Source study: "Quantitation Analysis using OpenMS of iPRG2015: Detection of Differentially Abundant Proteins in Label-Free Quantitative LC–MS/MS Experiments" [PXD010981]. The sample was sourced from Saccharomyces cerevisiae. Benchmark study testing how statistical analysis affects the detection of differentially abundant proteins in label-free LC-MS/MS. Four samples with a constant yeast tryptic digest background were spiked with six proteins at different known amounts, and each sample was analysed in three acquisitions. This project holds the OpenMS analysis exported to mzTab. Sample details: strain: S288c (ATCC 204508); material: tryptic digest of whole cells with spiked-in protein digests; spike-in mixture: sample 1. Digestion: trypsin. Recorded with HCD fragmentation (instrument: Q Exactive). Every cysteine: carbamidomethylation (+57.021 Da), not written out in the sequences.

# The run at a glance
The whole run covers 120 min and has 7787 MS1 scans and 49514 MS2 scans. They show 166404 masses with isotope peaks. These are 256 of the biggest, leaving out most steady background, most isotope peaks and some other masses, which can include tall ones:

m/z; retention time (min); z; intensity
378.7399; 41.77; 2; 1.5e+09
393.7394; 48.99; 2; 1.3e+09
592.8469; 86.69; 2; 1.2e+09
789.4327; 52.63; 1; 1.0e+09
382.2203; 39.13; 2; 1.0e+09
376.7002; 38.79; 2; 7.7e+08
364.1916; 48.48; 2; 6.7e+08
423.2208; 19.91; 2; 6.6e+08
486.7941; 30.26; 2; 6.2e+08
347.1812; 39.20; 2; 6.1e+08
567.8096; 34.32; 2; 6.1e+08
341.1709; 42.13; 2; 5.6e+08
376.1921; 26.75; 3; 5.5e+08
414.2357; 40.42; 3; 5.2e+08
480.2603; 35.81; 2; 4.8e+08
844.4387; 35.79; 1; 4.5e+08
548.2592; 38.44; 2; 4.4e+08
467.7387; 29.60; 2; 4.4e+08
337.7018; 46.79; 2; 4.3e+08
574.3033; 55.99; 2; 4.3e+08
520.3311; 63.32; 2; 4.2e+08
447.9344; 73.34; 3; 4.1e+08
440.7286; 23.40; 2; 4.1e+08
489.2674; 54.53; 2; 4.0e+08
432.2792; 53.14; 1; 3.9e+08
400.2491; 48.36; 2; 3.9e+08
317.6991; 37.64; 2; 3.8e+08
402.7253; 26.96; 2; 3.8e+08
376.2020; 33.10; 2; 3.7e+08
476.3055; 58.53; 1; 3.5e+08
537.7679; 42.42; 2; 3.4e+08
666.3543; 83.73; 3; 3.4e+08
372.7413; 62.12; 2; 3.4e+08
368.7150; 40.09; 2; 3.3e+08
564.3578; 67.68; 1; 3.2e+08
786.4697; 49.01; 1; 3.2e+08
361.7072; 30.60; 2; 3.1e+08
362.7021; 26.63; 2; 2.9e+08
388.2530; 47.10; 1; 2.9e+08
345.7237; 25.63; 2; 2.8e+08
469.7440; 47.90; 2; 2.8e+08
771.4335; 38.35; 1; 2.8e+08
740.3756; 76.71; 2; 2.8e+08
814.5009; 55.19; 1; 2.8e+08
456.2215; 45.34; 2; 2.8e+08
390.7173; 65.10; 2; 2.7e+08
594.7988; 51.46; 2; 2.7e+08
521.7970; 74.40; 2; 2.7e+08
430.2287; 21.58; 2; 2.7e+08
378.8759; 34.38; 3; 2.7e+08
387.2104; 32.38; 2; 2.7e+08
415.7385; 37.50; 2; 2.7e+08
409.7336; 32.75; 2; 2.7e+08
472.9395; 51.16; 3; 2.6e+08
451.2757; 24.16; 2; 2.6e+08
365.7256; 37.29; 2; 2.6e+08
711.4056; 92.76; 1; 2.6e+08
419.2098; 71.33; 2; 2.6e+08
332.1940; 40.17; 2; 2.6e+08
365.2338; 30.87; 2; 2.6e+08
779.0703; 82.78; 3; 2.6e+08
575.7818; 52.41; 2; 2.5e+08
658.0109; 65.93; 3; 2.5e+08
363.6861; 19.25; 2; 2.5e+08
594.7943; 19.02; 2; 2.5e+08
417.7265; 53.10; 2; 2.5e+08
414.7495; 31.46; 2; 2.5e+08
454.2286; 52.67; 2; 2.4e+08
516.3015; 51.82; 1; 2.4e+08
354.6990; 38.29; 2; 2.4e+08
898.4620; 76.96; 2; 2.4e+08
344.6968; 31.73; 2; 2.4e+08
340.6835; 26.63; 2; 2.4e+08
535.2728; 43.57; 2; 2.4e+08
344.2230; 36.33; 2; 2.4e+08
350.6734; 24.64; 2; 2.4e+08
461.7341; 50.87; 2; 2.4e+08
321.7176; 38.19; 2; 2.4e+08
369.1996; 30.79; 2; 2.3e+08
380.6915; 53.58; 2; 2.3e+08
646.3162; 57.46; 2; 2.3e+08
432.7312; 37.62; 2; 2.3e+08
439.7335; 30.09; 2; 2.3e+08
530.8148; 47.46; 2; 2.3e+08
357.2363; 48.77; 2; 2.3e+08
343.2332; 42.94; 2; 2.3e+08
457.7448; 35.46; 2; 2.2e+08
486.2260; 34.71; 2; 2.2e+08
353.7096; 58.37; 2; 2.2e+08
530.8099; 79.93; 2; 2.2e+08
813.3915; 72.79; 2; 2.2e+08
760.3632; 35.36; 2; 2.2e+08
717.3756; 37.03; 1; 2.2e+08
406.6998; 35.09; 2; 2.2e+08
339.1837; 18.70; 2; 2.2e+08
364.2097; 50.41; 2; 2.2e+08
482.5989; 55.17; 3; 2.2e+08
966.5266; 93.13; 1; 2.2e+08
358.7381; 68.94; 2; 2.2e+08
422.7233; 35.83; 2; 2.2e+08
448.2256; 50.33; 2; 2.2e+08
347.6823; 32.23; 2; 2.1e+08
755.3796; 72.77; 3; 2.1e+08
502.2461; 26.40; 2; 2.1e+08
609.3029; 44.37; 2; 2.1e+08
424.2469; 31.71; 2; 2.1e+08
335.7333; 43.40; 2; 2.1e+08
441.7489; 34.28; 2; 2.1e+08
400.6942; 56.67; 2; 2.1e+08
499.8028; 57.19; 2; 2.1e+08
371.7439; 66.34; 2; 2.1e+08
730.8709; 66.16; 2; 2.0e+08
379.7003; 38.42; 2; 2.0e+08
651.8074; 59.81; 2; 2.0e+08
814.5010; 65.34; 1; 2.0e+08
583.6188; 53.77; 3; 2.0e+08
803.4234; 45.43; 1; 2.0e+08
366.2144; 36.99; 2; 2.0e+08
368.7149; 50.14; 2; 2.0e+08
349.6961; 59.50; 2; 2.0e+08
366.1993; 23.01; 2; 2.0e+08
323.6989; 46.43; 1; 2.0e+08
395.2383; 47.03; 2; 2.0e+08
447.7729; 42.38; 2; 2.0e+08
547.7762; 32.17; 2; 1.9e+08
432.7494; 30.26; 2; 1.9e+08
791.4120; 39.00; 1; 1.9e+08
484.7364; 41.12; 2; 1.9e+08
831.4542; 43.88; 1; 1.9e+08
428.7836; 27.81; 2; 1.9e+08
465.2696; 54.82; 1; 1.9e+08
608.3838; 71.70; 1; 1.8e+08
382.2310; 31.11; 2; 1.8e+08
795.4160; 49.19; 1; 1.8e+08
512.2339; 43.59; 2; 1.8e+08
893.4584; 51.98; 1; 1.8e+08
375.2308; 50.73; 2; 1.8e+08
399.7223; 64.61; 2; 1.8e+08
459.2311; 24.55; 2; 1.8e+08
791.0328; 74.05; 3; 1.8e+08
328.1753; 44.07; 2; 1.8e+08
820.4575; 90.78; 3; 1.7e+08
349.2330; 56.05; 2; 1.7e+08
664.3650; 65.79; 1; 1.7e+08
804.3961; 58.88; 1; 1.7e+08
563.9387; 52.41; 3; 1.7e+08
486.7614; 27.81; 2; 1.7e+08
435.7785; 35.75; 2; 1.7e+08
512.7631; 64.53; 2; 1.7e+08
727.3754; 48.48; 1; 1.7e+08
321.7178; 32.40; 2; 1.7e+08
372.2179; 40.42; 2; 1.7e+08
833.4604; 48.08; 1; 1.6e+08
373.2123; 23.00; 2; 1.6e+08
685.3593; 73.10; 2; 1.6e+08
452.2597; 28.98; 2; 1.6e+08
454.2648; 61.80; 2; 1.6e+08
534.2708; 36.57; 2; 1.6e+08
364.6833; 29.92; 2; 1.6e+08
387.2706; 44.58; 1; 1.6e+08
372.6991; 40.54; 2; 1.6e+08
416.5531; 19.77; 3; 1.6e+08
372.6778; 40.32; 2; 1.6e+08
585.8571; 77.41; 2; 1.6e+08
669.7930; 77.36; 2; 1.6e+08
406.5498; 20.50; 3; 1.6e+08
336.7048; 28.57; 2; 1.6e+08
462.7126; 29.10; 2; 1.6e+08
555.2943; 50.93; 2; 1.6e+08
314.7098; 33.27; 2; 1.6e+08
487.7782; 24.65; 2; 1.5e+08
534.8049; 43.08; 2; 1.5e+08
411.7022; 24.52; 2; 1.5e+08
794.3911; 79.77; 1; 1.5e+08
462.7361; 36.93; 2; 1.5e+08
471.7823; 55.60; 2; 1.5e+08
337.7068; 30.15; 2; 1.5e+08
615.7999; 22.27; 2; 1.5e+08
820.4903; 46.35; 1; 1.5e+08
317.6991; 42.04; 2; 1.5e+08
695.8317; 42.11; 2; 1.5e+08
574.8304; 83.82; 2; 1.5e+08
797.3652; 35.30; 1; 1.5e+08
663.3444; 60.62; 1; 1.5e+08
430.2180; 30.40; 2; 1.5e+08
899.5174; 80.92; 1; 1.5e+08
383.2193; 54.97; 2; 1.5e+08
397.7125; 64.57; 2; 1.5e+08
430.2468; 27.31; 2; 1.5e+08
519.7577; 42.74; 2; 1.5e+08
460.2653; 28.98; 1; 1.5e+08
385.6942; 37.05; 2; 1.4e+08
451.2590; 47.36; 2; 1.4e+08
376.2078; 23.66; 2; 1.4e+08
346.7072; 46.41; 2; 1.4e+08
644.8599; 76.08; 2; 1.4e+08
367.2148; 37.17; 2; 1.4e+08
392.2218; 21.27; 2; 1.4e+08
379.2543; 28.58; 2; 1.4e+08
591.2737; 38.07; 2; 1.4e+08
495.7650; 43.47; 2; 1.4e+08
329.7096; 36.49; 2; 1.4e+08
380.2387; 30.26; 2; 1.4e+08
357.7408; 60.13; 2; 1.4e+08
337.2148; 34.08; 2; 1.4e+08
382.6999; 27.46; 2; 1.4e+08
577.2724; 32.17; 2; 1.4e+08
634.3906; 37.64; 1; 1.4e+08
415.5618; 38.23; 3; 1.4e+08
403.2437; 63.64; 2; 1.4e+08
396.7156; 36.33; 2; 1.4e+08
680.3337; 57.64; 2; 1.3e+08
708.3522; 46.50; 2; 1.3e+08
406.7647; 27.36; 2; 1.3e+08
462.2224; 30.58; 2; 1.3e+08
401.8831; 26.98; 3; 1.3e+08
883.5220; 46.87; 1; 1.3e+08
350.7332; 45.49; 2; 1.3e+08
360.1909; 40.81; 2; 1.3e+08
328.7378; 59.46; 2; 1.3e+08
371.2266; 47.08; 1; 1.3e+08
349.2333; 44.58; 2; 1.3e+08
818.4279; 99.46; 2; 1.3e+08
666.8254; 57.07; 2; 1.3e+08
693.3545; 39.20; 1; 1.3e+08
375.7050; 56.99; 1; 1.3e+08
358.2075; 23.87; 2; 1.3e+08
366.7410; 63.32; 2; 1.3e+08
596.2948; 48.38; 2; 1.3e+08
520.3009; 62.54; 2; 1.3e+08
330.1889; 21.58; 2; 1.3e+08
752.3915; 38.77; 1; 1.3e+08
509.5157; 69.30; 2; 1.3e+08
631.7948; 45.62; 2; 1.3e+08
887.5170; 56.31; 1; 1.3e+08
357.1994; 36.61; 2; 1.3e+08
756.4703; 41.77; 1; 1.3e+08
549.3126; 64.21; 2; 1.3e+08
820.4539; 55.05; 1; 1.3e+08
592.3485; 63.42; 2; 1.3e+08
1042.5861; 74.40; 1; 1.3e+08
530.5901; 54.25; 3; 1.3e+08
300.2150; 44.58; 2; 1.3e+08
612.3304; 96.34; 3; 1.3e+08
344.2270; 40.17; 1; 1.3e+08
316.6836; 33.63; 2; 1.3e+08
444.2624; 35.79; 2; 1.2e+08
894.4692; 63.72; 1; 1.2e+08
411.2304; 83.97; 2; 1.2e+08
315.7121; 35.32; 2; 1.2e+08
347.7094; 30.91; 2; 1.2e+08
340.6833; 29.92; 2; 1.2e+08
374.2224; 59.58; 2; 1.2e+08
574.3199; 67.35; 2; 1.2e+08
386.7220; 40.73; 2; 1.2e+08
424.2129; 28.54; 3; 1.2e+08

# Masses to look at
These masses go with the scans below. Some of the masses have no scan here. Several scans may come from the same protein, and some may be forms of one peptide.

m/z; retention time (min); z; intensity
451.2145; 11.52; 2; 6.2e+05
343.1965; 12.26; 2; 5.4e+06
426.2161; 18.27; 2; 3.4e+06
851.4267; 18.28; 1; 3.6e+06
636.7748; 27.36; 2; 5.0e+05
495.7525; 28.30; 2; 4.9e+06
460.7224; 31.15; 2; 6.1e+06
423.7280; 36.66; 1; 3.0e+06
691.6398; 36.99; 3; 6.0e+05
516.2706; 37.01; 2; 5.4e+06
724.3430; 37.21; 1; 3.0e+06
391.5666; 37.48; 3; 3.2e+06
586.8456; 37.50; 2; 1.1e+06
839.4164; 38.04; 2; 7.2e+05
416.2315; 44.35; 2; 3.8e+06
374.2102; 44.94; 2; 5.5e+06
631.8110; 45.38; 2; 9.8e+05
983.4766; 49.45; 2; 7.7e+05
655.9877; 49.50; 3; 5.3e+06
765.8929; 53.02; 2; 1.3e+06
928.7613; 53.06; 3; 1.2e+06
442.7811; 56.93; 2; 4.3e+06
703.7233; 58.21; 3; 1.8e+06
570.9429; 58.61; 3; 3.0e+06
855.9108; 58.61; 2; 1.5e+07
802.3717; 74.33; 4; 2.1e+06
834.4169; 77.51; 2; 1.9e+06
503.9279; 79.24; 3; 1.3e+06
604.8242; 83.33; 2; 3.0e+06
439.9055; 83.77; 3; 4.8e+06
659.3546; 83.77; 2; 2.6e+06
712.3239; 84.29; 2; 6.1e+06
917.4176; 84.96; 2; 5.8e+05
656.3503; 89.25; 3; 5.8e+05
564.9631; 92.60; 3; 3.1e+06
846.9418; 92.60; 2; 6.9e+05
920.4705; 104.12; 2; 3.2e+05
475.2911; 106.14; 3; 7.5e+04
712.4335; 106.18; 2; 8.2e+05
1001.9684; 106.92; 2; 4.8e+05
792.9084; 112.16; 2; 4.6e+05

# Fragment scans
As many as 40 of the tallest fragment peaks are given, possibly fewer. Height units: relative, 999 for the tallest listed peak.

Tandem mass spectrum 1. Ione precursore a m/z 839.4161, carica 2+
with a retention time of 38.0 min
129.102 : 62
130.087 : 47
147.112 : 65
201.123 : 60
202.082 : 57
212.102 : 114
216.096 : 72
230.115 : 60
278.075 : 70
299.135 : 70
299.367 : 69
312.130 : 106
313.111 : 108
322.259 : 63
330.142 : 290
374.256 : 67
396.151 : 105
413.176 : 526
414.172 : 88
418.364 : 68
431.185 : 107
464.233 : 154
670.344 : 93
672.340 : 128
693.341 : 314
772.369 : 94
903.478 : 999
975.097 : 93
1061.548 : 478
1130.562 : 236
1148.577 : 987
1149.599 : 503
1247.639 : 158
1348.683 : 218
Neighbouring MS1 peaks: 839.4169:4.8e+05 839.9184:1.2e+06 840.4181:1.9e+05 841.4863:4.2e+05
First choice: NSQTVSGTPITQTESK
Chance of being right: 0.99
Alternative assignments: n/a
Protein: Transcription regulatory protein SNF2 (SNF2, P22082)
Assignments: 147.11 y1, 464.23 y4, 693.34 y6, 903.48 y8, 1061.55 y10, 1148.58 y11, 1247.64 y12, 1348.68 y13, 202.08 b2, 330.14 b3, 431.19 b4, 129.10 y1-H2O, 130.09 y1-NH3, 1130.56 y11-H2O, 312.13 b3-H2O, 313.11 b3-NH3, 413.18 b4-H2O, 201.12 TV internal, 212.10 QT-H2O internal, 216.10 SQ internal, 230.12 QT internal

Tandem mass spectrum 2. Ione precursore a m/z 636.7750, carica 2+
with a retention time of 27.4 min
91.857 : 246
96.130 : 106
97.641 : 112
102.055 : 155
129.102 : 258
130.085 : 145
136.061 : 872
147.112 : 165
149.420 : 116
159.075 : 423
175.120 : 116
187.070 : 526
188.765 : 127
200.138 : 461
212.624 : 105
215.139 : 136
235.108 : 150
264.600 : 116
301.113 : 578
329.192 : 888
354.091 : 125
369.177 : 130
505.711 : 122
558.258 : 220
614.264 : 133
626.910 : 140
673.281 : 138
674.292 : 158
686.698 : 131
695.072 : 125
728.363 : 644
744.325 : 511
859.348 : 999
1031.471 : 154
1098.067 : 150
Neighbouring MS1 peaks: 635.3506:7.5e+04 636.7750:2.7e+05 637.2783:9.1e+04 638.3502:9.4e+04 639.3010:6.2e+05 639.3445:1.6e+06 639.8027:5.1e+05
First choice: GENIDADNDGPR
Chance of being right: 0.99
Alternative assignments: n/a
Protein: Transcription regulatory protein SNF2 (SNF2, P22082)
Assignments: 175.12 y1, 329.19 y3, 558.26 y5, 673.28 y6, 744.33 y7, 859.35 y8, 187.07 b2, 301.11 b3, 159.08 a2, 102.06 Imm-E

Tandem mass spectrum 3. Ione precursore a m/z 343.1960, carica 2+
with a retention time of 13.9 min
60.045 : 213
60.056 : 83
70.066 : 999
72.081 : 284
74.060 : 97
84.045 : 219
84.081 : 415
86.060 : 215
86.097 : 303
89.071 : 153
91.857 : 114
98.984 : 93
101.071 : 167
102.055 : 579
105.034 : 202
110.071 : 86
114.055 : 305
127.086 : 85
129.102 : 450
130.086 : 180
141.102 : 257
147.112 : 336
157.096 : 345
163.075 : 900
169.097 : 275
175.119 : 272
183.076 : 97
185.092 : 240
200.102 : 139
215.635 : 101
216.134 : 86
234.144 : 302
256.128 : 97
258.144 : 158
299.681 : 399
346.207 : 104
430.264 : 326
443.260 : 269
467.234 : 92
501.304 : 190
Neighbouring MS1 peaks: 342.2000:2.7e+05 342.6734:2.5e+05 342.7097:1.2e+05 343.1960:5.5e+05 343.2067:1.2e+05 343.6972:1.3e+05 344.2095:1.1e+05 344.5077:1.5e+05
First choice: SPAPVSK
Chance of being right: 0.99
Alternative assignments: n/a
Protein: Actin-binding protein (ABP1, P15891)
Assignments: 147.11 y1, 234.14 y2, 430.26 y4, 215.64 y4++, 501.30 y5, 299.68 y6++, 185.09 b2, 256.13 b3, 129.10 y1-H2O, 130.09 y1-NH3, 216.13 y2-H2O, 60.05 a1, 157.10 a2, 141.10 PA-CO internal, 169.10 PA internal, 70.07 Imm-P, 72.08 Imm-V, 84.08 Imm-K-NH3

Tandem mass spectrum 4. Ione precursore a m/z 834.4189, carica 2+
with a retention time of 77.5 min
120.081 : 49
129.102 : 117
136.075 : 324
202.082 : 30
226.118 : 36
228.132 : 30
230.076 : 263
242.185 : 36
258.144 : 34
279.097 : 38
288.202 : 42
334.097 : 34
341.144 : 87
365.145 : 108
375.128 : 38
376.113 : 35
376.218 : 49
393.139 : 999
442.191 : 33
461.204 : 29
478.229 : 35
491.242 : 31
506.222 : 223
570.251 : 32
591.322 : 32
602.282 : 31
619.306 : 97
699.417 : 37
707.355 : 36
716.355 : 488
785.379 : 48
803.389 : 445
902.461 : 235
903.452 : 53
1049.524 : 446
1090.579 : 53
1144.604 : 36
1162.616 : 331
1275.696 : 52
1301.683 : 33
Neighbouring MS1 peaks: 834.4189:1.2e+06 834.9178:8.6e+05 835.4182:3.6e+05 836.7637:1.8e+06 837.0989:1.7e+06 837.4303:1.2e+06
First choice: NDYIIFVSPQDTQK
Chance of being right: 0.99
Alternative assignments: n/a
Protein: Pyridoxamine 5'-phosphate oxidase homolog (YPR172W, Q06608)
Assignments: 376.22 y3, 491.24 y4, 716.36 y6, 803.39 y7, 902.46 y8, 1162.62 y10, 1275.70 y11, 230.08 b2, 393.14 b3, 506.22 b4, 619.31 b5, 1049.52 b9, 129.10 y1-H2O, 258.14 y2-NH3, 785.38 y7-H2O, 1144.60 y10-H2O, 375.13 b3-H2O, 376.11 b3-NH3, 602.28 b5-NH3, 202.08 a2, 365.15 a3, 478.23 a4, 226.12 PQ internal, 279.10 DY internal, 341.14 PQD internal, 442.19 PQDT internal, 570.25 PQDTQ internal, 120.08 Imm-F, 136.08 Imm-Y

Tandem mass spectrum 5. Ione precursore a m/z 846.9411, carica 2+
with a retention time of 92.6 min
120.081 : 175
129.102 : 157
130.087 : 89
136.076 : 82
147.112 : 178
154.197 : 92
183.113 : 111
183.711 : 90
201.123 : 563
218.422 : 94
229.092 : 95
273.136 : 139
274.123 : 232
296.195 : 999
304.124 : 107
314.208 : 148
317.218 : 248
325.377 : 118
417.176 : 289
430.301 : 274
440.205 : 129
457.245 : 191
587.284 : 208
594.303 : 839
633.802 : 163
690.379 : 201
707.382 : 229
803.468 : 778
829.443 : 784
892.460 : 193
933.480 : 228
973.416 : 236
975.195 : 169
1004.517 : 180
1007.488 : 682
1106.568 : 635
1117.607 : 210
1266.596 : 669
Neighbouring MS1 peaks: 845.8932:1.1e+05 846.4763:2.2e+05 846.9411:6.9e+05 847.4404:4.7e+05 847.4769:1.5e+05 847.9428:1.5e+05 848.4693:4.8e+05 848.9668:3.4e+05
First choice: ISILCVDNAIHYFK
Chance of being right: 0.99
Alternative assignments: n/a
Protein: Protein transport protein SEC24 (SEC24, P40482)
Assignments: 147.11 y1, 457.25 y3, 594.30 y4, 707.38 y5, 892.46 y7, 1007.49 y8, 1106.57 y9, 1266.60 y10, 633.80 y10++, 201.12 b2, 314.21 b3, 129.10 y1-H2O, 130.09 y1-NH3, 183.11 b2-H2O, 296.20 b3-H2O, 274.12 LC internal, 120.08 Imm-F, 136.08 Imm-Y

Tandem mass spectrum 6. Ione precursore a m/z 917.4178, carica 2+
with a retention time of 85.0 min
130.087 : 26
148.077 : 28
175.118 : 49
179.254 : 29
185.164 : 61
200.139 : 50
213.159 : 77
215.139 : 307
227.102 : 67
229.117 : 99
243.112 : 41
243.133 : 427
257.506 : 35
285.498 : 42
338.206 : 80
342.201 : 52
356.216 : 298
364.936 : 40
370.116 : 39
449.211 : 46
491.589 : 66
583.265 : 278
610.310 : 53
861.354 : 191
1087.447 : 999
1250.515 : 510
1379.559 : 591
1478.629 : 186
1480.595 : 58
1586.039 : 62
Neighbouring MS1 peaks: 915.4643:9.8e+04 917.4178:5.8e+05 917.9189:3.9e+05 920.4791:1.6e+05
First choice: ELLVEYPEYDCFTR
Chance of being right: 0.99
Alternative assignments: n/a
Protein: Kynurenine formamidase (BNA7, Q04066)
Assignments: 175.12 y1, 583.27 y4, 861.35 y6, 1087.45 y8, 1250.52 y9, 1379.56 y10, 1478.63 y11, 243.13 b2, 356.22 b3, 338.21 b3-H2O, 215.14 a2, 185.16 LV-CO internal, 213.16 LV internal, 227.10 PE internal, 229.12 VE internal, 342.20 LVE internal

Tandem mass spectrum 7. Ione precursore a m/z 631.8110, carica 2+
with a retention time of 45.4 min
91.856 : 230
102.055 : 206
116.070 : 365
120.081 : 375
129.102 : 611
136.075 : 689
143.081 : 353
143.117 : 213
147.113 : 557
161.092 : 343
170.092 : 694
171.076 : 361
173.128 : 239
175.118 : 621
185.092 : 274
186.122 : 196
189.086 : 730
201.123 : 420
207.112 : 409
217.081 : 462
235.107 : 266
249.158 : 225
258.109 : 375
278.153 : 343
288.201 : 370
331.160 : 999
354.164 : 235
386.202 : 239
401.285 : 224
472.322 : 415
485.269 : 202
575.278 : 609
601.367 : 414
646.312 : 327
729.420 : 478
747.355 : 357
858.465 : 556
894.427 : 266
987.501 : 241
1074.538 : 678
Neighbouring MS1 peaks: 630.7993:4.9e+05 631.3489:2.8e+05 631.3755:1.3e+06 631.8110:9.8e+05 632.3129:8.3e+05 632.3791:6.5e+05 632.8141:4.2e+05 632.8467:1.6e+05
First choice: STSEEQEALLR
Chance of being right: 0.99
Alternative assignments: n/a
Protein: Transcription regulatory protein SNF2 (SNF2, P22082)
Assignments: 175.12 y1, 288.20 y2, 401.29 y3, 472.32 y4, 601.37 y5, 729.42 y6, 858.47 y7, 987.50 y8, 1074.54 y9, 189.09 b2, 171.08 b2-H2O, 258.11 b3-H2O, 161.09 a2, 102.06 Imm-E

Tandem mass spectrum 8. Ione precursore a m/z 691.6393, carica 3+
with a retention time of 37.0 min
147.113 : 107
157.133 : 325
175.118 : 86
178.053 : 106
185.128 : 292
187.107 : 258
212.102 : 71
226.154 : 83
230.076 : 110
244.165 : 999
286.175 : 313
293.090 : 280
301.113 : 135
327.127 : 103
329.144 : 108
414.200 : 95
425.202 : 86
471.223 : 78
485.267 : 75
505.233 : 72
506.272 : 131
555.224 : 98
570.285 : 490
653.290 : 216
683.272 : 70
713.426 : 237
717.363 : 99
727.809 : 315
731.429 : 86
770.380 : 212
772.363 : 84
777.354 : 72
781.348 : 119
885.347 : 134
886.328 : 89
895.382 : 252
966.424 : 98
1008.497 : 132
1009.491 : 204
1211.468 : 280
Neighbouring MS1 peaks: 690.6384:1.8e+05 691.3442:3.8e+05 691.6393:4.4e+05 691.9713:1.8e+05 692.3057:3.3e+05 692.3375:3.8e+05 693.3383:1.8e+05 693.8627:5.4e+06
First choice: not identified

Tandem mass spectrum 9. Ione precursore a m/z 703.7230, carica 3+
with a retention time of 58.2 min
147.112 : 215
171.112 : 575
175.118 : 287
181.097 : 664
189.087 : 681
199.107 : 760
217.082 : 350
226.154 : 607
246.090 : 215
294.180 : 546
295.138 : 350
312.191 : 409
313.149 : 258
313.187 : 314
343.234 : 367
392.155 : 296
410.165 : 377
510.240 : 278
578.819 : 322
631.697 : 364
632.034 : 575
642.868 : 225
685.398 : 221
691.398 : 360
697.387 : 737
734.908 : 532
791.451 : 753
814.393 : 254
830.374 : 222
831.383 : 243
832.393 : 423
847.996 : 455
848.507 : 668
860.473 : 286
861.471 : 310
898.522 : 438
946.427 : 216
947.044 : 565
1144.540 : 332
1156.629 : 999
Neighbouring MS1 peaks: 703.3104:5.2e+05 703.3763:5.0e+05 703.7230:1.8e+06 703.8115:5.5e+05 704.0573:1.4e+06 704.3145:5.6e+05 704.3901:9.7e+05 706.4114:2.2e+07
First choice: SEPTIISPKPFSKPQEPVK
Chance of being right: 0.99
Alternative assignments: n/a
Protein: Actin-binding protein (ABP1, P15891)
Assignments: 147.11 y1, 343.23 y3, 697.39 y6, 1156.63 y10, 578.82 y10++, 642.87 y11++, 691.40 y12++, 734.91 y13++, 791.45 y14++, 848.00 y15++, 898.52 y16++, 947.04 y17++, 631.70 y17+++, 217.08 b2, 189.09 a2, 171.11 PT-CO internal, 181.10 PT-H2O internal, 199.11 PT internal, 226.15 PK internal, 294.18 PTI-H2O internal, 312.19 PTI internal, 313.19 SPK internal, 685.40 PKPFSK internal, 632.03 y17+++ isotope

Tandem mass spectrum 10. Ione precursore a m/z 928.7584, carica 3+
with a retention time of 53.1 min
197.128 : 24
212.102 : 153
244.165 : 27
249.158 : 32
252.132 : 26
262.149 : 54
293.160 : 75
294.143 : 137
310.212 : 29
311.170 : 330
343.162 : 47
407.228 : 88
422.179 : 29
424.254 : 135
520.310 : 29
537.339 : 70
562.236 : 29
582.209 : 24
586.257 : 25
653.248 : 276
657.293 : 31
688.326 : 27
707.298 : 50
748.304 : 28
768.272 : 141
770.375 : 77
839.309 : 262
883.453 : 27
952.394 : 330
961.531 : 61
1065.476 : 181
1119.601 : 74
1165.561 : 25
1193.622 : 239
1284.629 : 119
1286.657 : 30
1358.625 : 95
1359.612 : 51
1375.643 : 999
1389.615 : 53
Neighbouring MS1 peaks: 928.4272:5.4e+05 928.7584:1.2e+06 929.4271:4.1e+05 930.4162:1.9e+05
First choice: no reliable match

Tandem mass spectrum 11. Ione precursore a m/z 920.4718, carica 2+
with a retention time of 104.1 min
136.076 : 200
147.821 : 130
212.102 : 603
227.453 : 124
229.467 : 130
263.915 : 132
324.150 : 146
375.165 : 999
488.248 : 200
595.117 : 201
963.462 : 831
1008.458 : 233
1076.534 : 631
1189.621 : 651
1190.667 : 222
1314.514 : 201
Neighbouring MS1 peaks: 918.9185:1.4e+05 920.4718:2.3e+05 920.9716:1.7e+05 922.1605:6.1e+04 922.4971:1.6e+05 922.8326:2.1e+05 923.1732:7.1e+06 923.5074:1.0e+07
First choice: YLPNYIIGDLDSLSEK
Chance of being right: 0.90
Alternative assignments: n/a
Protein: Thiamine pyrophosphokinase (THI80, P35202)
Assignments: 963.46 y9, 1076.53 y10, 1189.62 y11, 488.25 b4, 212.10 PN internal, 375.17 PNY internal, 136.08 Imm-Y

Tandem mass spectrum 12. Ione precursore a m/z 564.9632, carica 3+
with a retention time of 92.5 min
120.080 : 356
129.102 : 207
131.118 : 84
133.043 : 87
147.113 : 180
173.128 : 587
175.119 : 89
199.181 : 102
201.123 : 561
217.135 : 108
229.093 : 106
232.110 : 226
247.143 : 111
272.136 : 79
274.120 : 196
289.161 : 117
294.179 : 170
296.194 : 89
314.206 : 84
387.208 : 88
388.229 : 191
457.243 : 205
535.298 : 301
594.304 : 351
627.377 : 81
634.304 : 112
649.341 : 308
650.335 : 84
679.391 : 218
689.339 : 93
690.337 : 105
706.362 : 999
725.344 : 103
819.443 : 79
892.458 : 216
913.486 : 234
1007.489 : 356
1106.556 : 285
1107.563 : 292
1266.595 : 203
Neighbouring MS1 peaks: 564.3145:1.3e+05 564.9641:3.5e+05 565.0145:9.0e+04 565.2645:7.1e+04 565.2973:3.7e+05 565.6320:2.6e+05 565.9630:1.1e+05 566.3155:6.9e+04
Same neutral mass as scan 5, in a different charge state and at about the same time. The peaks in common include that scan's b3, y1, y3, y4, y7, y8, y9 and y10.
First choice: ISILCVDNAIHYFK
Chance of being right: 0.99
Alternative assignments: n/a
Protein: Protein transport protein SEC24 (SEC24, P40482)
Assignments: 147.11 y1, 294.18 y2, 457.24 y3, 594.30 y4, 892.46 y7, 1007.49 y8, 1106.56 y9, 1266.60 y10, 690.34 y11++, 201.12 b2, 314.21 b3, 129.10 y1-H2O, 296.19 b3-H2O, 173.13 a2, 274.12 LC internal, 120.08 Imm-F, 133.04 Imm-C(cam), 1107.56 y9 isotope

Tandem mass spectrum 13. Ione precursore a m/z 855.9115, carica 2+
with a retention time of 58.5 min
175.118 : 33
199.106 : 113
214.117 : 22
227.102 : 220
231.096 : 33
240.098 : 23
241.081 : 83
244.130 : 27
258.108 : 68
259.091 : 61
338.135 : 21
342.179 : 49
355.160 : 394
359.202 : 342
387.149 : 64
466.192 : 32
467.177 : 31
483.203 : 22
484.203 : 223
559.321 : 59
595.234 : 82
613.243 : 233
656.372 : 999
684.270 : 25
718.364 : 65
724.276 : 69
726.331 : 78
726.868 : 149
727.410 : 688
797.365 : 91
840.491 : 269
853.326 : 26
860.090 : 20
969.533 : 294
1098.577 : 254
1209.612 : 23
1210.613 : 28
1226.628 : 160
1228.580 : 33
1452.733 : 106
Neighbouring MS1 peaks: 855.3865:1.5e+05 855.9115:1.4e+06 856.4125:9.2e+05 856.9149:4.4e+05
First choice: EEPEQEEIAPSLPSR
Chance of being right: 0.99
Alternative assignments: n/a
Protein: Actin-binding protein (ABP1, P15891)
Assignments: 175.12 y1, 359.20 y3, 559.32 y5, 656.37 y6, 727.41 y7, 840.49 y8, 969.53 y9, 1098.58 y10, 1226.63 y11, 1452.73 y13, 726.87 y13++, 259.09 b2, 613.24 b5, 342.18 y3-NH3, 1209.61 y11-NH3, 241.08 b2-H2O, 338.14 b3-H2O, 467.18 b4-H2O, 595.23 b5-H2O, 724.28 b6-H2O, 853.33 b7-H2O, 231.10 a2, 199.11 EP-CO internal, 227.10 EP internal, 240.10 EQ-H2O internal, 258.11 EQ internal, 355.16 PEQ internal, 387.15 EQE internal, 484.20 EPEQ internal, 726.33 PEQEEI internal, 1210.61 y11-NH3 isotope

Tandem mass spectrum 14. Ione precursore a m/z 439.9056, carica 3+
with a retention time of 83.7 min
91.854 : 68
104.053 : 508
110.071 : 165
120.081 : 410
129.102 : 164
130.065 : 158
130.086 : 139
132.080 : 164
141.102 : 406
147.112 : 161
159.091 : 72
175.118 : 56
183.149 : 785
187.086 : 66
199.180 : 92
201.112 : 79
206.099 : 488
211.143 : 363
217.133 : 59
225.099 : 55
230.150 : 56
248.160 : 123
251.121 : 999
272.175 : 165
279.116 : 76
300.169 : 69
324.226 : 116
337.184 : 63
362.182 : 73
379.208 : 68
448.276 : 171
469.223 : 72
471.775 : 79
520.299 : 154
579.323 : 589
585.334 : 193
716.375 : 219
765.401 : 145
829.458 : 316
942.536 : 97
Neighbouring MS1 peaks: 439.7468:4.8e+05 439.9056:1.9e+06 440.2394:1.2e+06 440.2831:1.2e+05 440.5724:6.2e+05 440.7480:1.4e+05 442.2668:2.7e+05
First choice: MFPLLMHSLTK
Chance of being right: 0.99
Alternative assignments: n/a
Protein: Protein transport protein SEC24 (SEC24, P40482)
Assignments: 147.11 y1, 248.16 y2, 448.28 y4, 585.33 y5, 716.38 y6, 829.46 y7, 942.54 y8, 471.78 y8++, 520.30 y9++, 279.12 b2, 129.10 y1-H2O, 130.09 y1-NH3, 230.15 y2-H2O, 251.12 a2, 183.15 PL-CO internal, 211.14 PL internal, 225.10 HS internal, 324.23 PLL internal, 469.22 LMHS internal, 104.05 Imm-M, 110.07 Imm-H, 120.08 Imm-F

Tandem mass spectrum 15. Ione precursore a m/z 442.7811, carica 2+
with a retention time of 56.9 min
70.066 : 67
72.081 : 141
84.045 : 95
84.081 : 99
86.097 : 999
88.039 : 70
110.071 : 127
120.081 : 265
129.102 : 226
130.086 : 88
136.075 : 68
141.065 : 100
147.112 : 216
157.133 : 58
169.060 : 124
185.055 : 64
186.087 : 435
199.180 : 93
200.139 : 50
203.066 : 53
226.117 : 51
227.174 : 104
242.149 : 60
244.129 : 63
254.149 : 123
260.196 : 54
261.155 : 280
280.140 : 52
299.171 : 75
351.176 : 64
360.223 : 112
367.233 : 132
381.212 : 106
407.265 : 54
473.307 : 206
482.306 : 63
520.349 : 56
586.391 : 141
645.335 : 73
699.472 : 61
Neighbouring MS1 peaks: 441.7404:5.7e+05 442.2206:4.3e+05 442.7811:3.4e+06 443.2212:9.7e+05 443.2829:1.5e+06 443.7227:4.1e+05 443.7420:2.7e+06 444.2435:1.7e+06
First choice: ANLLLVNK
Chance of being right: 0.99
Alternative assignments: n/a
Protein: Large subunit GTPase 1 (LSG1, P53145)
Assignments: 147.11 y1, 261.16 y2, 360.22 y3, 473.31 y4, 586.39 y5, 699.47 y6, 407.27 y7++, 186.09 b2, 299.17 b3, 129.10 y1-H2O, 130.09 y1-NH3, 244.13 y2-NH3, 169.06 b2-NH3, 199.18 LL-CO internal, 227.17 LL internal, 72.08 Imm-V, 84.08 Imm-K-NH3, 86.10 Imm-L/I

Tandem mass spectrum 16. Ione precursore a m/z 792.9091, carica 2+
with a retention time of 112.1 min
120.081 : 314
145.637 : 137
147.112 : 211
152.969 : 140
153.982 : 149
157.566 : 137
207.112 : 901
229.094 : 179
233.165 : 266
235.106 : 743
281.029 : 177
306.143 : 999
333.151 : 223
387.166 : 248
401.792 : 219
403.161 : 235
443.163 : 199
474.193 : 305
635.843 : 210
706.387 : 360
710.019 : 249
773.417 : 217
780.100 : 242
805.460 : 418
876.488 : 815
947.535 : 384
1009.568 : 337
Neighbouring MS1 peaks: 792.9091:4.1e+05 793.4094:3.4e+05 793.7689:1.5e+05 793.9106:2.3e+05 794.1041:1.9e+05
First choice: SFAANFAAVANNLFK
Chance of being right: 0.99
Alternative assignments: n/a
Protein: Actin-binding protein (ABP1, P15891)
Assignments: 147.11 y1, 706.39 y6, 805.46 y7, 876.49 y8, 235.11 b2, 306.14 b3, 474.19 b5-NH3, 207.11 a2, 229.09 NN internal, 333.15 ANF internal, 120.08 Imm-F

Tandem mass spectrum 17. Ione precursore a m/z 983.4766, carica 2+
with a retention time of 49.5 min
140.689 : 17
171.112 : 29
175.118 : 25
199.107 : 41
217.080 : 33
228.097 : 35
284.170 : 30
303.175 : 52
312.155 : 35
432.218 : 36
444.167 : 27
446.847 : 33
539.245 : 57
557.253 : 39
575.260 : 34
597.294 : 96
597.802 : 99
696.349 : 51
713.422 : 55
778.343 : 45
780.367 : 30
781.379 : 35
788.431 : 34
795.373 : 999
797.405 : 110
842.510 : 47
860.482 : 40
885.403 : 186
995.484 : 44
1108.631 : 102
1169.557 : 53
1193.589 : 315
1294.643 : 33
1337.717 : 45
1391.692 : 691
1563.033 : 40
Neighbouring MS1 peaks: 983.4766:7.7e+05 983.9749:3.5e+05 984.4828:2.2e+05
First choice: ESISGTPTPTSIPHEEQR
Chance of being right: 0.99
Alternative assignments: n/a
Protein: Pyridoxamine 5'-phosphate oxidase homolog (YPR172W, Q06608)
Assignments: 175.12 y1, 303.18 y2, 432.22 y3, 795.37 y6, 995.48 y8, 1193.59 y10, 597.29 y10++, 1294.64 y11, 1391.69 y12, 696.35 y12++, 217.08 b2, 575.26 b6, 778.34 y6-NH3, 312.16 b3-H2O, 557.25 b6-H2O, 171.11 TP-CO internal, 199.11 TP internal

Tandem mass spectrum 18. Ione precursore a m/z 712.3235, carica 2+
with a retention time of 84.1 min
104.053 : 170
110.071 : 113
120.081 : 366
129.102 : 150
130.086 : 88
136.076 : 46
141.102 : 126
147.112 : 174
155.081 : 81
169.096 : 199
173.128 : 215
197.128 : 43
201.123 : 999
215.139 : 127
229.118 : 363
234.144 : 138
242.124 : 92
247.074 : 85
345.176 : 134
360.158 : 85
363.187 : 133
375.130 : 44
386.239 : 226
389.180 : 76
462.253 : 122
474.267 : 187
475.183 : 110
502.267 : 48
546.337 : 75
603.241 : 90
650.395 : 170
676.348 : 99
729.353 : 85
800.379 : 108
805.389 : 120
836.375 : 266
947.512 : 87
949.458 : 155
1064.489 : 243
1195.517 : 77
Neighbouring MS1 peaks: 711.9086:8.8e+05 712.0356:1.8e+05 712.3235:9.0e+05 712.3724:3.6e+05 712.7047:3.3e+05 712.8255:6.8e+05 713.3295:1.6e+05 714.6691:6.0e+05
First choice: DLMDLCDVVESK
Chance of being right: 0.99
Alternative assignments: n/a
Protein: DNA-directed RNA polymerases I and III subunit RPAC2 (RPC19, P28000)
Assignments: 147.11 y1, 234.14 y2, 363.19 y3, 462.25 y4, 676.35 y6, 836.38 y7, 949.46 y8, 1064.49 y9, 1195.52 y10, 229.12 b2, 360.16 b3, 475.18 b4, 129.10 y1-H2O, 130.09 y1-NH3, 345.18 y3-H2O, 201.12 a2, 247.07 MD internal, 375.13 CDV internal, 104.05 Imm-M

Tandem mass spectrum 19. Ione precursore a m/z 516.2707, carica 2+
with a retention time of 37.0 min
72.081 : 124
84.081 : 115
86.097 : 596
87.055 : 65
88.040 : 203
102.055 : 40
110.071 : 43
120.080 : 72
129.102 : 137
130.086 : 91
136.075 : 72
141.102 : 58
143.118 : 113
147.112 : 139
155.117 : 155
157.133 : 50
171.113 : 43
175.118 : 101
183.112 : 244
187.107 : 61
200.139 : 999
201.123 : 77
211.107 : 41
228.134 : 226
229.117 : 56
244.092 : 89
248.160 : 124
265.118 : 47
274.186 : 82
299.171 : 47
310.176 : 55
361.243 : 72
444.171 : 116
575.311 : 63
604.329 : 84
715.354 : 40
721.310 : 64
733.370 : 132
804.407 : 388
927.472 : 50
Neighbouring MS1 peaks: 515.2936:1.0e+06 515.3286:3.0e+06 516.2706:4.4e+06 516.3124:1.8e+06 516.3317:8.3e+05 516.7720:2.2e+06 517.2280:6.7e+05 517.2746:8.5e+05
First choice: NLAENEITK
Chance of being right: 0.99
Alternative assignments: n/a
Protein: Protein GLC8 (GLC8, P41818)
Assignments: 147.11 y1, 248.16 y2, 361.24 y3, 604.33 y5, 733.37 y6, 804.41 y7, 228.13 b2, 299.17 b3, 129.10 y1-H2O, 130.09 y1-NH3, 715.35 y6-H2O, 211.11 b2-NH3, 87.06 a1, 200.14 a2, 244.09 EN internal, 444.17 AENE internal, 84.08 Imm-K-NH3, 86.10 Imm-L/I, 102.06 Imm-E

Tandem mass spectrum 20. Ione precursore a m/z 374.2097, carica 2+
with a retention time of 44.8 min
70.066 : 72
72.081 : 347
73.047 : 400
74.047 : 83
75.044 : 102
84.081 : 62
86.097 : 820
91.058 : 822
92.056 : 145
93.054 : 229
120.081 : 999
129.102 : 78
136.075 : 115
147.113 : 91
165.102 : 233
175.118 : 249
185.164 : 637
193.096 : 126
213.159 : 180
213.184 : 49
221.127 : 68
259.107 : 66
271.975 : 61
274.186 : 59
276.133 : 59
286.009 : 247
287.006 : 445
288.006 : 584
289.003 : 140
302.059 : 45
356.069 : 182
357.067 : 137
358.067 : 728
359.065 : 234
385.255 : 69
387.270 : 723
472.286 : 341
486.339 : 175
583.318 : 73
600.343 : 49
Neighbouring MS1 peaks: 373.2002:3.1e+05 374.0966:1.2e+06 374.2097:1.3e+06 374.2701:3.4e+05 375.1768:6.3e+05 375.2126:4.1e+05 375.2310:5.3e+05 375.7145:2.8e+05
First choice: AFGSIPR
Chance of being right: 0.80
Alternative assignments: n/a
Protein: Pheromone-regulated membrane protein 10 (PRM10, P42946), if the peptide is right
Assignments: 175.12 y1, 385.26 y3, 472.29 y4, 276.13 b3, 70.07 Imm-P, 86.10 Imm-L/I, 120.08 Imm-F

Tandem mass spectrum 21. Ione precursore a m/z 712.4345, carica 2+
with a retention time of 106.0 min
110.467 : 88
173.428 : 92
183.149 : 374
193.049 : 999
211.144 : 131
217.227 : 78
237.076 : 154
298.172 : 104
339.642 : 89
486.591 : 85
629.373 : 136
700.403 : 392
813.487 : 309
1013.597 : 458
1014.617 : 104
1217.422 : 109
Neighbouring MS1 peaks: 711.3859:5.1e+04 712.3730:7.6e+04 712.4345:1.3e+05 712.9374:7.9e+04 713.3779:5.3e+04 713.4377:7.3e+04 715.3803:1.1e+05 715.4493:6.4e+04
First choice: VTPISLLALGGIGGR
Chance of being right: 0.90
Alternative assignments: n/a
Protein: Thiamine pyrophosphokinase (THI80, P35202)
Assignments: 629.37 y7, 700.40 y8, 813.49 y9, 1013.60 y11, 298.17 b3

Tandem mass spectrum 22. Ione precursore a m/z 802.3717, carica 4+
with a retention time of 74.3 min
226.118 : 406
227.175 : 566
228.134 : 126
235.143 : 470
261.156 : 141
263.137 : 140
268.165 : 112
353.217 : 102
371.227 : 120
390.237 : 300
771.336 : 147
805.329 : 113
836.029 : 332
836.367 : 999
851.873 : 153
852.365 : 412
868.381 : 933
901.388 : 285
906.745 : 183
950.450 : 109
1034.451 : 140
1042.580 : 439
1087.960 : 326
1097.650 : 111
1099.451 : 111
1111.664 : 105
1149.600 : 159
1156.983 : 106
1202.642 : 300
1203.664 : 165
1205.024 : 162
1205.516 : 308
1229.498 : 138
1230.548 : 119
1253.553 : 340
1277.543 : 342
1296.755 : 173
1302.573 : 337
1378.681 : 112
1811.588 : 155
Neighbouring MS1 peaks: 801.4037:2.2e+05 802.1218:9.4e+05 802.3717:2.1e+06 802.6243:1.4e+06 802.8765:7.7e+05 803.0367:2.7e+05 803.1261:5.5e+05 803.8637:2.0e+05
First choice: LLYVNPPPHLEDDTPYTREECEEFNK via the M+1 peak
Chance of being right: 0.65
Alternative assignments: LLYVN(+0.98)PPPHLEDDTPYTREECEEFNK (confidence 0.20)
Either deamidation, or the instrument picked a heavier isotope.
Protein: Large subunit GTPase 1 (LSG1, P53145)
Assignments for the leading candidate: 261.16 y2, 851.87 y13++, 1087.96 y17++, 771.34 y18+++, 1205.02 y19++, 1253.55 y20++, 836.03 y20+++, 868.38 y21+++, 227.18 b2, 390.24 b3, 836.37 y20+++ isotope, 1205.52 y19++ isotope

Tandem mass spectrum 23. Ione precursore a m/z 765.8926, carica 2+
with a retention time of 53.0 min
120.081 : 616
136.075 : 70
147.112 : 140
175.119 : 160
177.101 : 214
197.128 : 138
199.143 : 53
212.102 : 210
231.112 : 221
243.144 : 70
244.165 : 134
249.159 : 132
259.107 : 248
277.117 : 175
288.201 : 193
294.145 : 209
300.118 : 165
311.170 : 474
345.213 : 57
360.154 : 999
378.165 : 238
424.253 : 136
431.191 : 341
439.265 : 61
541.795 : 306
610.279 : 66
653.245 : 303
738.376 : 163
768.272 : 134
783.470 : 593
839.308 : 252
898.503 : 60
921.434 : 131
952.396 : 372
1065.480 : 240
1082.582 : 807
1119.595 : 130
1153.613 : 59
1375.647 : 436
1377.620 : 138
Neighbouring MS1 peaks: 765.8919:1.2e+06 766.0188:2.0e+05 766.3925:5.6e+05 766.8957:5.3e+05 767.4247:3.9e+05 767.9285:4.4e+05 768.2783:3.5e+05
First choice: (+42.01)-SFTAPSDPVNKPTK
Chance of being right: 0.99
Alternative assignments: n/a
Protein: Cytoplasmic tRNA 2-thiolation protein 1 (NCS6, P53088)
Assignments: 147.11 y1, 345.21 y3, 783.47 y7, 898.50 y8, 1082.58 y10, 541.80 y10++, 1153.61 y11, 277.12 b2, 378.17 b3, 259.11 b2-H2O, 360.15 b3-H2O, 431.19 b4-H2O, 197.13 PV internal, 243.14 NK internal, 300.12 PSD internal, 311.17 PVN internal, 439.27 PVNK internal, 610.28 PSDPVN internal, 120.08 Imm-F

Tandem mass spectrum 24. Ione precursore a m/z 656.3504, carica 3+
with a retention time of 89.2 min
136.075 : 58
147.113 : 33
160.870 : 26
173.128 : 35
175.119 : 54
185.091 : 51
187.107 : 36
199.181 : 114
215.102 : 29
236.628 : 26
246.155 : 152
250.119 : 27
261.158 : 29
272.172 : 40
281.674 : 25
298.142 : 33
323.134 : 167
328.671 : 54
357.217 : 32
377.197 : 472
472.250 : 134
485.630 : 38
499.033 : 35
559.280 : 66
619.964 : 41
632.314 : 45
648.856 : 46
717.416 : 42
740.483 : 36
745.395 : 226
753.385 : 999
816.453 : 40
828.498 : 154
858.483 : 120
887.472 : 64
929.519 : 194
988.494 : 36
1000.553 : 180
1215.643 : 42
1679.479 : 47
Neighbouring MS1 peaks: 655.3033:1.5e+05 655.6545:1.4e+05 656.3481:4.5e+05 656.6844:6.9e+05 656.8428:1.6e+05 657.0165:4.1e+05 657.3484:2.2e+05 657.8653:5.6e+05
First choice: LLFAHYLAAVDPPSPEAR
Chance of being right: 0.98
Alternative assignments: n/a
Protein: Altered inheritance of mitochondria protein 46, mitochondrial (AIM46, P38885)
Assignments: 175.12 y1, 246.16 y2, 472.25 y4, 236.63 y4++, 559.28 y5, 328.67 y6++, 753.39 y7, 377.20 y7++, 745.40 b6, 858.48 b7, 929.52 b8, 1000.55 b9, 199.18 a2, 185.09 PS internal, 187.11 VD-CO internal, 215.10 VD internal, 261.16 LF internal, 136.08 Imm-Y

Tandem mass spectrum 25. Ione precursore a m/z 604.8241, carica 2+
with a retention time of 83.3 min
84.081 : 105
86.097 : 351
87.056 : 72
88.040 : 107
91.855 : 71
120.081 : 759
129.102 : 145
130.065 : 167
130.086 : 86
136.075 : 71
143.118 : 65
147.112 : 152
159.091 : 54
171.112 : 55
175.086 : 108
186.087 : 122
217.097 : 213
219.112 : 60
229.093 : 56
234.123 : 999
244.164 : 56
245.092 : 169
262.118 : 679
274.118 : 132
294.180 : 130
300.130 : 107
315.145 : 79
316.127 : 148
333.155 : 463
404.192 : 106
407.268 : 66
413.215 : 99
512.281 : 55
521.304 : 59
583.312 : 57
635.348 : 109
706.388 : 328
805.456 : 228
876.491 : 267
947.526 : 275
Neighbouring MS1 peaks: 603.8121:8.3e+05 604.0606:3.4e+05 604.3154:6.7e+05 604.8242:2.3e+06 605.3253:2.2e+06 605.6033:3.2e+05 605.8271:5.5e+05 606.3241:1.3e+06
Against scan 16, this peptide measures about 376.17 Da lighter. Shared peaks include that scan's y1, y6, y7 and y8.
First choice: NFAAVANNLFK
Chance of being right: 0.99
Alternative assignments: n/a
Protein: Actin-binding protein (ABP1, P15891)
Assignments: 147.11 y1, 294.18 y2, 407.27 y3, 521.30 y4, 635.35 y5, 706.39 y6, 805.46 y7, 876.49 y8, 947.53 y9, 262.12 b2, 333.16 b3, 404.19 b4, 129.10 y1-H2O, 130.09 y1-NH3, 245.09 b2-NH3, 315.15 b3-H2O, 316.13 b3-NH3, 87.06 a1, 234.12 a2, 143.12 AV-CO internal, 171.11 AV internal, 186.09 AN internal, 219.11 FA internal, 229.09 NN internal, 300.13 ANN internal, 413.22 ANNL internal, 84.08 Imm-K-NH3, 86.10 Imm-L/I, 120.08 Imm-F

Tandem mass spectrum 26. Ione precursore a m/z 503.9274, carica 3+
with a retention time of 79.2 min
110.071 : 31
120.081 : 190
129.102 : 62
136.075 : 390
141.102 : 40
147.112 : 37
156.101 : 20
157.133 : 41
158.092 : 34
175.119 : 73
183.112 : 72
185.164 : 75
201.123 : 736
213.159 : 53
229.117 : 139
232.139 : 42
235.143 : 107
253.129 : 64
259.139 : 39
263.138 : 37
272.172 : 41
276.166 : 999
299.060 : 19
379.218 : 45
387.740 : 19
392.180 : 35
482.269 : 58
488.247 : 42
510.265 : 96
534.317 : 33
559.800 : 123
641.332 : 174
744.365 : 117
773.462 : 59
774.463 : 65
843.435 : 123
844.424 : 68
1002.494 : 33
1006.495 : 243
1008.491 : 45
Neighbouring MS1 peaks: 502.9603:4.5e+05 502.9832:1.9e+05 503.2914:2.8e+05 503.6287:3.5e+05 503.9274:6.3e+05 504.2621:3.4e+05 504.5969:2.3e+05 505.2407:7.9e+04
First choice: DLYVFDRLPDTR
Chance of being right: 0.99
Alternative assignments: n/a
Protein: Large subunit GTPase 1 (LSG1, P53145)
Assignments: 175.12 y1, 276.17 y2, 488.25 y4, 379.22 y6++, 510.27 y8++, 559.80 y9++, 641.33 y10++, 229.12 b2, 392.18 b3, 158.09 y1-NH3, 259.14 y2-NH3, 1002.49 y8-NH3, 201.12 a2, 235.14 YV-CO internal, 263.14 YV internal, 482.27 DRLP internal, 120.08 Imm-F, 136.08 Imm-Y

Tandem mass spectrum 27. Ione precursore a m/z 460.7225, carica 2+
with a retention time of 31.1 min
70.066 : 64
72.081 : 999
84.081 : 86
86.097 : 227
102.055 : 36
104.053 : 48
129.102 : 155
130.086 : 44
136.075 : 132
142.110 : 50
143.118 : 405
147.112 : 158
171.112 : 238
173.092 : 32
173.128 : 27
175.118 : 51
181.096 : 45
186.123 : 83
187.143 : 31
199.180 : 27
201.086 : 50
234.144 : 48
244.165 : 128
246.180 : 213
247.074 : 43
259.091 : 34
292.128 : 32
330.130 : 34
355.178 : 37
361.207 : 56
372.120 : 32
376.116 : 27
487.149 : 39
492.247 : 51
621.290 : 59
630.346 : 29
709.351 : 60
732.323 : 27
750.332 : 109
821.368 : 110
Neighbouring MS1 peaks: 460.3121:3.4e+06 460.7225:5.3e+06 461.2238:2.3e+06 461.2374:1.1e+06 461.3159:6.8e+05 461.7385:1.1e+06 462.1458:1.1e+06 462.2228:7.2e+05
First choice: VAEEMDVK
Chance of being right: 0.99
Alternative assignments: n/a
Protein: Pre-mRNA-splicing factor ATP-dependent RNA helicase PRP43 (PRP43, P53131)
Assignments: 147.11 y1, 246.18 y2, 361.21 y3, 492.25 y4, 621.29 y5, 750.33 y6, 821.37 y7, 171.11 b2, 129.10 y1-H2O, 130.09 y1-NH3, 732.32 y6-H2O, 143.12 a2, 173.09 AE-CO internal, 201.09 AE internal, 247.07 MD internal, 259.09 EE internal, 330.13 AEE internal, 376.12 EMD internal, 72.08 Imm-V, 84.08 Imm-K-NH3, 102.06 Imm-E, 104.05 Imm-M

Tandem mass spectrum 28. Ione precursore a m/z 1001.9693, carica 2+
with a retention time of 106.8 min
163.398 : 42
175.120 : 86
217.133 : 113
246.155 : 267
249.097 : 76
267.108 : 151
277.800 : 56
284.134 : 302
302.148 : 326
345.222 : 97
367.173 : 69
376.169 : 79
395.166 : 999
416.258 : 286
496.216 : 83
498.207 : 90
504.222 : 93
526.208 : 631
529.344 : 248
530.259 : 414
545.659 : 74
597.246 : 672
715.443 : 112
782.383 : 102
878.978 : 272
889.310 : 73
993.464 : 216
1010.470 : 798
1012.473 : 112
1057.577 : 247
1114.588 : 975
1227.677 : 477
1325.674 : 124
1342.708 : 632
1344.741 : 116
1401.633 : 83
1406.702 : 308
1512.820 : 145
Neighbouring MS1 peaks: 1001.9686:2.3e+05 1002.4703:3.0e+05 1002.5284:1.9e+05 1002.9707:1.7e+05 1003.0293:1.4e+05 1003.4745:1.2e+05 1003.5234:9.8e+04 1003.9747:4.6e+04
First choice: (+42.01)-SHQMAPWIPMFIQSCK
Chance of being right: 0.90
Alternative assignments: n/a
Protein: Uncharacterized protein YGR017W (YGR017W, P53210)
Assignments: 782.38 y6, 1010.47 y8, 1406.70 y11, 267.11 b2, 395.17 b3, 526.21 b4, 597.25 b5, 993.46 b8, 376.17 y3-H2O, 504.22 y4-H2O, 249.10 b2-H2O, 367.17 a3

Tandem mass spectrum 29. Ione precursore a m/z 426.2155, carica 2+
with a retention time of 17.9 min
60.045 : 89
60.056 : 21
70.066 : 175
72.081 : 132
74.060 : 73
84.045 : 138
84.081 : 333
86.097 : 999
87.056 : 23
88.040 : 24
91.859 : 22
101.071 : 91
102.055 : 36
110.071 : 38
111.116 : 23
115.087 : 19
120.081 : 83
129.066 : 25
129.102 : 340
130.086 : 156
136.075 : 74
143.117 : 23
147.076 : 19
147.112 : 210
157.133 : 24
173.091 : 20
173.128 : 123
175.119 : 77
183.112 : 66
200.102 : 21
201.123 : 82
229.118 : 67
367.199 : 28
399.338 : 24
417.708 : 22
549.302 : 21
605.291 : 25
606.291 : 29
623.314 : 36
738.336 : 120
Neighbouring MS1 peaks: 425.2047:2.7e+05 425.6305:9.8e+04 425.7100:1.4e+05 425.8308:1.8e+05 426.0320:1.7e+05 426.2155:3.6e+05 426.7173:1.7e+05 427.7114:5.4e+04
First choice: LDQQGYK
Chance of being right: 0.90
Alternative assignments: n/a
Protein: ADP-ribose pyrophosphatase (YSA1, Q01976)
Assignments: 147.11 y1, 367.20 y3, 623.31 y5, 738.34 y6, 229.12 b2, 129.10 y1-H2O, 130.09 y1-NH3, 606.29 y5-NH3, 201.12 a2, 417.71 precursor-NH3++, 84.05 Imm-Q-NH3, 84.08 Imm-K-NH3, 86.10 Imm-L/I, 88.04 Imm-D, 101.07 Imm-Q, 136.08 Imm-Y

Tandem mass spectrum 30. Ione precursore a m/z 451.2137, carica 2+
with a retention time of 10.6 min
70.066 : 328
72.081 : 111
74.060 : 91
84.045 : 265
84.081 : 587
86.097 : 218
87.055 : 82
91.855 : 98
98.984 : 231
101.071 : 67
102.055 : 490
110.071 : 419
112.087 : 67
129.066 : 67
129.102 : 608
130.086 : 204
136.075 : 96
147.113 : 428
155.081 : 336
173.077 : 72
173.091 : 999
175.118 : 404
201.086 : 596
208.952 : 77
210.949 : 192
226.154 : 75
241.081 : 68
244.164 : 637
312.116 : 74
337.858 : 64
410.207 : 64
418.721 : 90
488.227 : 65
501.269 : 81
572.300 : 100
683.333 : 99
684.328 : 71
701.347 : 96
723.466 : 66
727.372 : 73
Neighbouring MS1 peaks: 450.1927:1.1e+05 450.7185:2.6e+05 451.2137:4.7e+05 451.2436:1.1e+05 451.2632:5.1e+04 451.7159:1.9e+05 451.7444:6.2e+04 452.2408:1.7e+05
First choice: AEEAEQPK
Chance of being right: 0.99
Alternative assignments: n/a
Protein: Actin-binding protein (ABP1, P15891)
Assignments: 147.11 y1, 244.16 y2, 501.27 y4, 572.30 y5, 701.35 y6, 201.09 b2, 129.10 y1-H2O, 130.09 y1-NH3, 226.15 y2-H2O, 683.33 y6-H2O, 684.33 y6-NH3, 312.12 b3-H2O, 173.09 a2, 70.07 Imm-P, 84.05 Imm-E-H2O, 84.08 Imm-K-NH3, 101.07 Imm-Q, 102.06 Imm-E

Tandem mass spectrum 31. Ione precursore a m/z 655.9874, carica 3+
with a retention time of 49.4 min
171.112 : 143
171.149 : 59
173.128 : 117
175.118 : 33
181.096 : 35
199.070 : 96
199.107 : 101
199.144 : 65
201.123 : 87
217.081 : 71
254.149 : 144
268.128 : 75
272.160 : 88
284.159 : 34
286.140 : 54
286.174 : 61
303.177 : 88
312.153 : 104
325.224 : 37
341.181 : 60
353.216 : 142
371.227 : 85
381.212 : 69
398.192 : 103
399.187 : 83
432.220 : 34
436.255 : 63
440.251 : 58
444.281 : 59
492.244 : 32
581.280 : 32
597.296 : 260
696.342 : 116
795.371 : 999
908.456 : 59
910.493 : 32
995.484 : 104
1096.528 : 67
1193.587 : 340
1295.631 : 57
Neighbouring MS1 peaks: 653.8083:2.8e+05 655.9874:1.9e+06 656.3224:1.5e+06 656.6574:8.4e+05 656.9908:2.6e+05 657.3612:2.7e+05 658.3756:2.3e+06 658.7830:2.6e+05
Same neutral mass as scan 17, in a different charge state and at about the same time. Shared peaks include that scan's y1, y2, y3, y6, y8, y10, y10++ and y12++.
First choice: ESISGTPTPTSIPHEEQR
Chance of being right: 0.99
Alternative assignments: n/a
Protein: Pyridoxamine 5'-phosphate oxidase homolog (YPR172W, Q06608)
Assignments: 175.12 y1, 303.18 y2, 432.22 y3, 795.37 y6, 398.19 y6++, 908.46 y7, 995.48 y8, 1096.53 y9, 1193.59 y10, 597.30 y10++, 696.34 y12++, 217.08 b2, 199.07 b2-H2O, 312.15 b3-H2O, 399.19 b4-H2O, 171.11 TP-CO internal, 173.13 SI-CO internal, 181.10 TP-H2O internal, 199.11 TP internal, 201.12 SI internal, 268.13 PTS-H2O internal, 286.14 PTS internal

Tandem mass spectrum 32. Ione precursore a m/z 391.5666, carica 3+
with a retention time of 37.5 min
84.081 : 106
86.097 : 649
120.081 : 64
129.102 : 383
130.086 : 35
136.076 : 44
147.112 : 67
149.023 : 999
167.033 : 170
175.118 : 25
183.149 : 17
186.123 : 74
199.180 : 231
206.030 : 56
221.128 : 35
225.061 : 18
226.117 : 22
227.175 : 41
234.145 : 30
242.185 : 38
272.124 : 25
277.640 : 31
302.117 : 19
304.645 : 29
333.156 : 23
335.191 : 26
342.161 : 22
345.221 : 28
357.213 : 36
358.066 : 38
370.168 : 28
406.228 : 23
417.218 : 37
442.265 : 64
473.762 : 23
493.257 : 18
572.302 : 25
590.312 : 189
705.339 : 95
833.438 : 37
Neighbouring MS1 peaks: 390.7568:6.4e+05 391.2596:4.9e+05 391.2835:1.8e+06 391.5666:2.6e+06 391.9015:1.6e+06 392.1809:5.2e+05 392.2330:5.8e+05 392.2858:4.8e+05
First choice: IILKDPSATSK
Chance of being right: 0.99
Alternative assignments: n/a
Protein: U3 small nucleolar RNA-associated protein MPP10 (MPP10, P47083)
Assignments: 147.11 y1, 234.15 y2, 335.19 y3, 406.23 y4, 493.26 y5, 590.31 y6, 705.34 y7, 833.44 y8, 417.22 y8++, 473.76 y9++, 227.18 b2, 129.10 y1-H2O, 130.09 y1-NH3, 572.30 y6-H2O, 199.18 a2, 357.21 LKD internal, 84.08 Imm-K-NH3, 86.10 Imm-L/I

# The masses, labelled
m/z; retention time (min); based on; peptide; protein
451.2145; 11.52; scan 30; AEEAEQPK; ABP1
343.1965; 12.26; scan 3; SPAPVSK; ABP1
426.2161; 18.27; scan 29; LDQQGYK; YSA1
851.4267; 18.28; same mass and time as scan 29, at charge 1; LDQQGYK; YSA1
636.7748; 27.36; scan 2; GENIDADNDGPR; SNF2
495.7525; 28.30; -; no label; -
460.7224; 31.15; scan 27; VAEEMDVK; PRP43
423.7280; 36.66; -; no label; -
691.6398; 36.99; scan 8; no label; -
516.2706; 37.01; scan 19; NLAENEITK; GLC8
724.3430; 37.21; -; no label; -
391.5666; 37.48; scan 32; IILKDPSATSK; MPP10
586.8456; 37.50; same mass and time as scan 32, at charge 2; IILKDPSATSK; MPP10
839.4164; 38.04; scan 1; NSQTVSGTPITQTESK; SNF2
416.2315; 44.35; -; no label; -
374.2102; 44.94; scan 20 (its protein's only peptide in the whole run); AFGSIPR (uncertain); PRM10, if the peptide is right (rests on one peptide)
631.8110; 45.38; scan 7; STSEEQEALLR; SNF2
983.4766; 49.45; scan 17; ESISGTPTPTSIPHEEQR; YPR172W
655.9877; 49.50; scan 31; ESISGTPTPTSIPHEEQR; YPR172W
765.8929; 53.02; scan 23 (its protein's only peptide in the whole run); (+42.01)-SFTAPSDPVNKPTK; NCS6 (rests on one peptide)
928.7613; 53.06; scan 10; no label; -
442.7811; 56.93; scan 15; ANLLLVNK; LSG1
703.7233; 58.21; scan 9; SEPTIISPKPFSKPQEPVK; ABP1
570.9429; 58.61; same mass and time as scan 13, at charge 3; EEPEQEEIAPSLPSR; ABP1
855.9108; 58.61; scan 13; EEPEQEEIAPSLPSR; ABP1
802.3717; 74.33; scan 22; LLYVNPPPHLEDDTPYTREECEEFNK via the M+1 peak (uncertain); LSG1
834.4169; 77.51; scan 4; NDYIIFVSPQDTQK; YPR172W
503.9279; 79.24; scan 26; DLYVFDRLPDTR; LSG1
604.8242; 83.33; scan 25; NFAAVANNLFK; ABP1
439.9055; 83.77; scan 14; MFPLLMHSLTK; SEC24
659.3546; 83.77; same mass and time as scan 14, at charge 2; MFPLLMHSLTK; SEC24
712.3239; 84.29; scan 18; DLMDLCDVVESK; RPC19
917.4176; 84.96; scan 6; ELLVEYPEYDCFTR; BNA7
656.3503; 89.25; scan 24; LLFAHYLAAVDPPSPEAR; AIM46
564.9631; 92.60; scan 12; ISILCVDNAIHYFK; SEC24
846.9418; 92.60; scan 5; ISILCVDNAIHYFK; SEC24
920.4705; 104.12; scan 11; YLPNYIIGDLDSLSEK; THI80
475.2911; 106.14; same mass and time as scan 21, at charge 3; VTPISLLALGGIGGR; THI80
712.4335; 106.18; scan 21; VTPISLLALGGIGGR; THI80
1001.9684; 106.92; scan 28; (+42.01)-SHQMAPWIPMFIQSCK; YGR017W
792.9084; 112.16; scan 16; SFAANFAAVANNLFK; ABP1

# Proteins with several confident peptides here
- Scans 1, 2 and 7: 3 peptides of Transcription regulatory protein SNF2 (SNF2, P22082). These scans cover residues 376-391, 1245-1255 and 1406-1417 of its 1703 residues.
- Scans 3, 9, 13, 16, 25 and 30: 6 peptides of Actin-binding protein (ABP1, P15891). These scans cover residues 98-112, 169-175, 383-409 and 465-479 of its 592 residues.
- Scans 4, 17 and 31: 2 peptides of Pyridoxamine 5'-phosphate oxidase homolog (YPR172W, Q06608). These scans cover residues 55-68 and 96-113 of its 200 residues.
- Scans 5, 12 and 14: 2 peptides of Protein transport protein SEC24 (SEC24, P40482). These scans cover residues 345-358 and 709-719 of its 926 residues.
- Scans 11 and 21: 2 peptides of Thiamine pyrophosphokinase (THI80, P35202). These scans cover residues 89-104 and 181-195 of its 319 residues.
- Scans 15, 22 and 26: 3 peptides of Large subunit GTPase 1 (LSG1, P53145). These scans cover residues 230-237 and 496-533 of its 640 residues.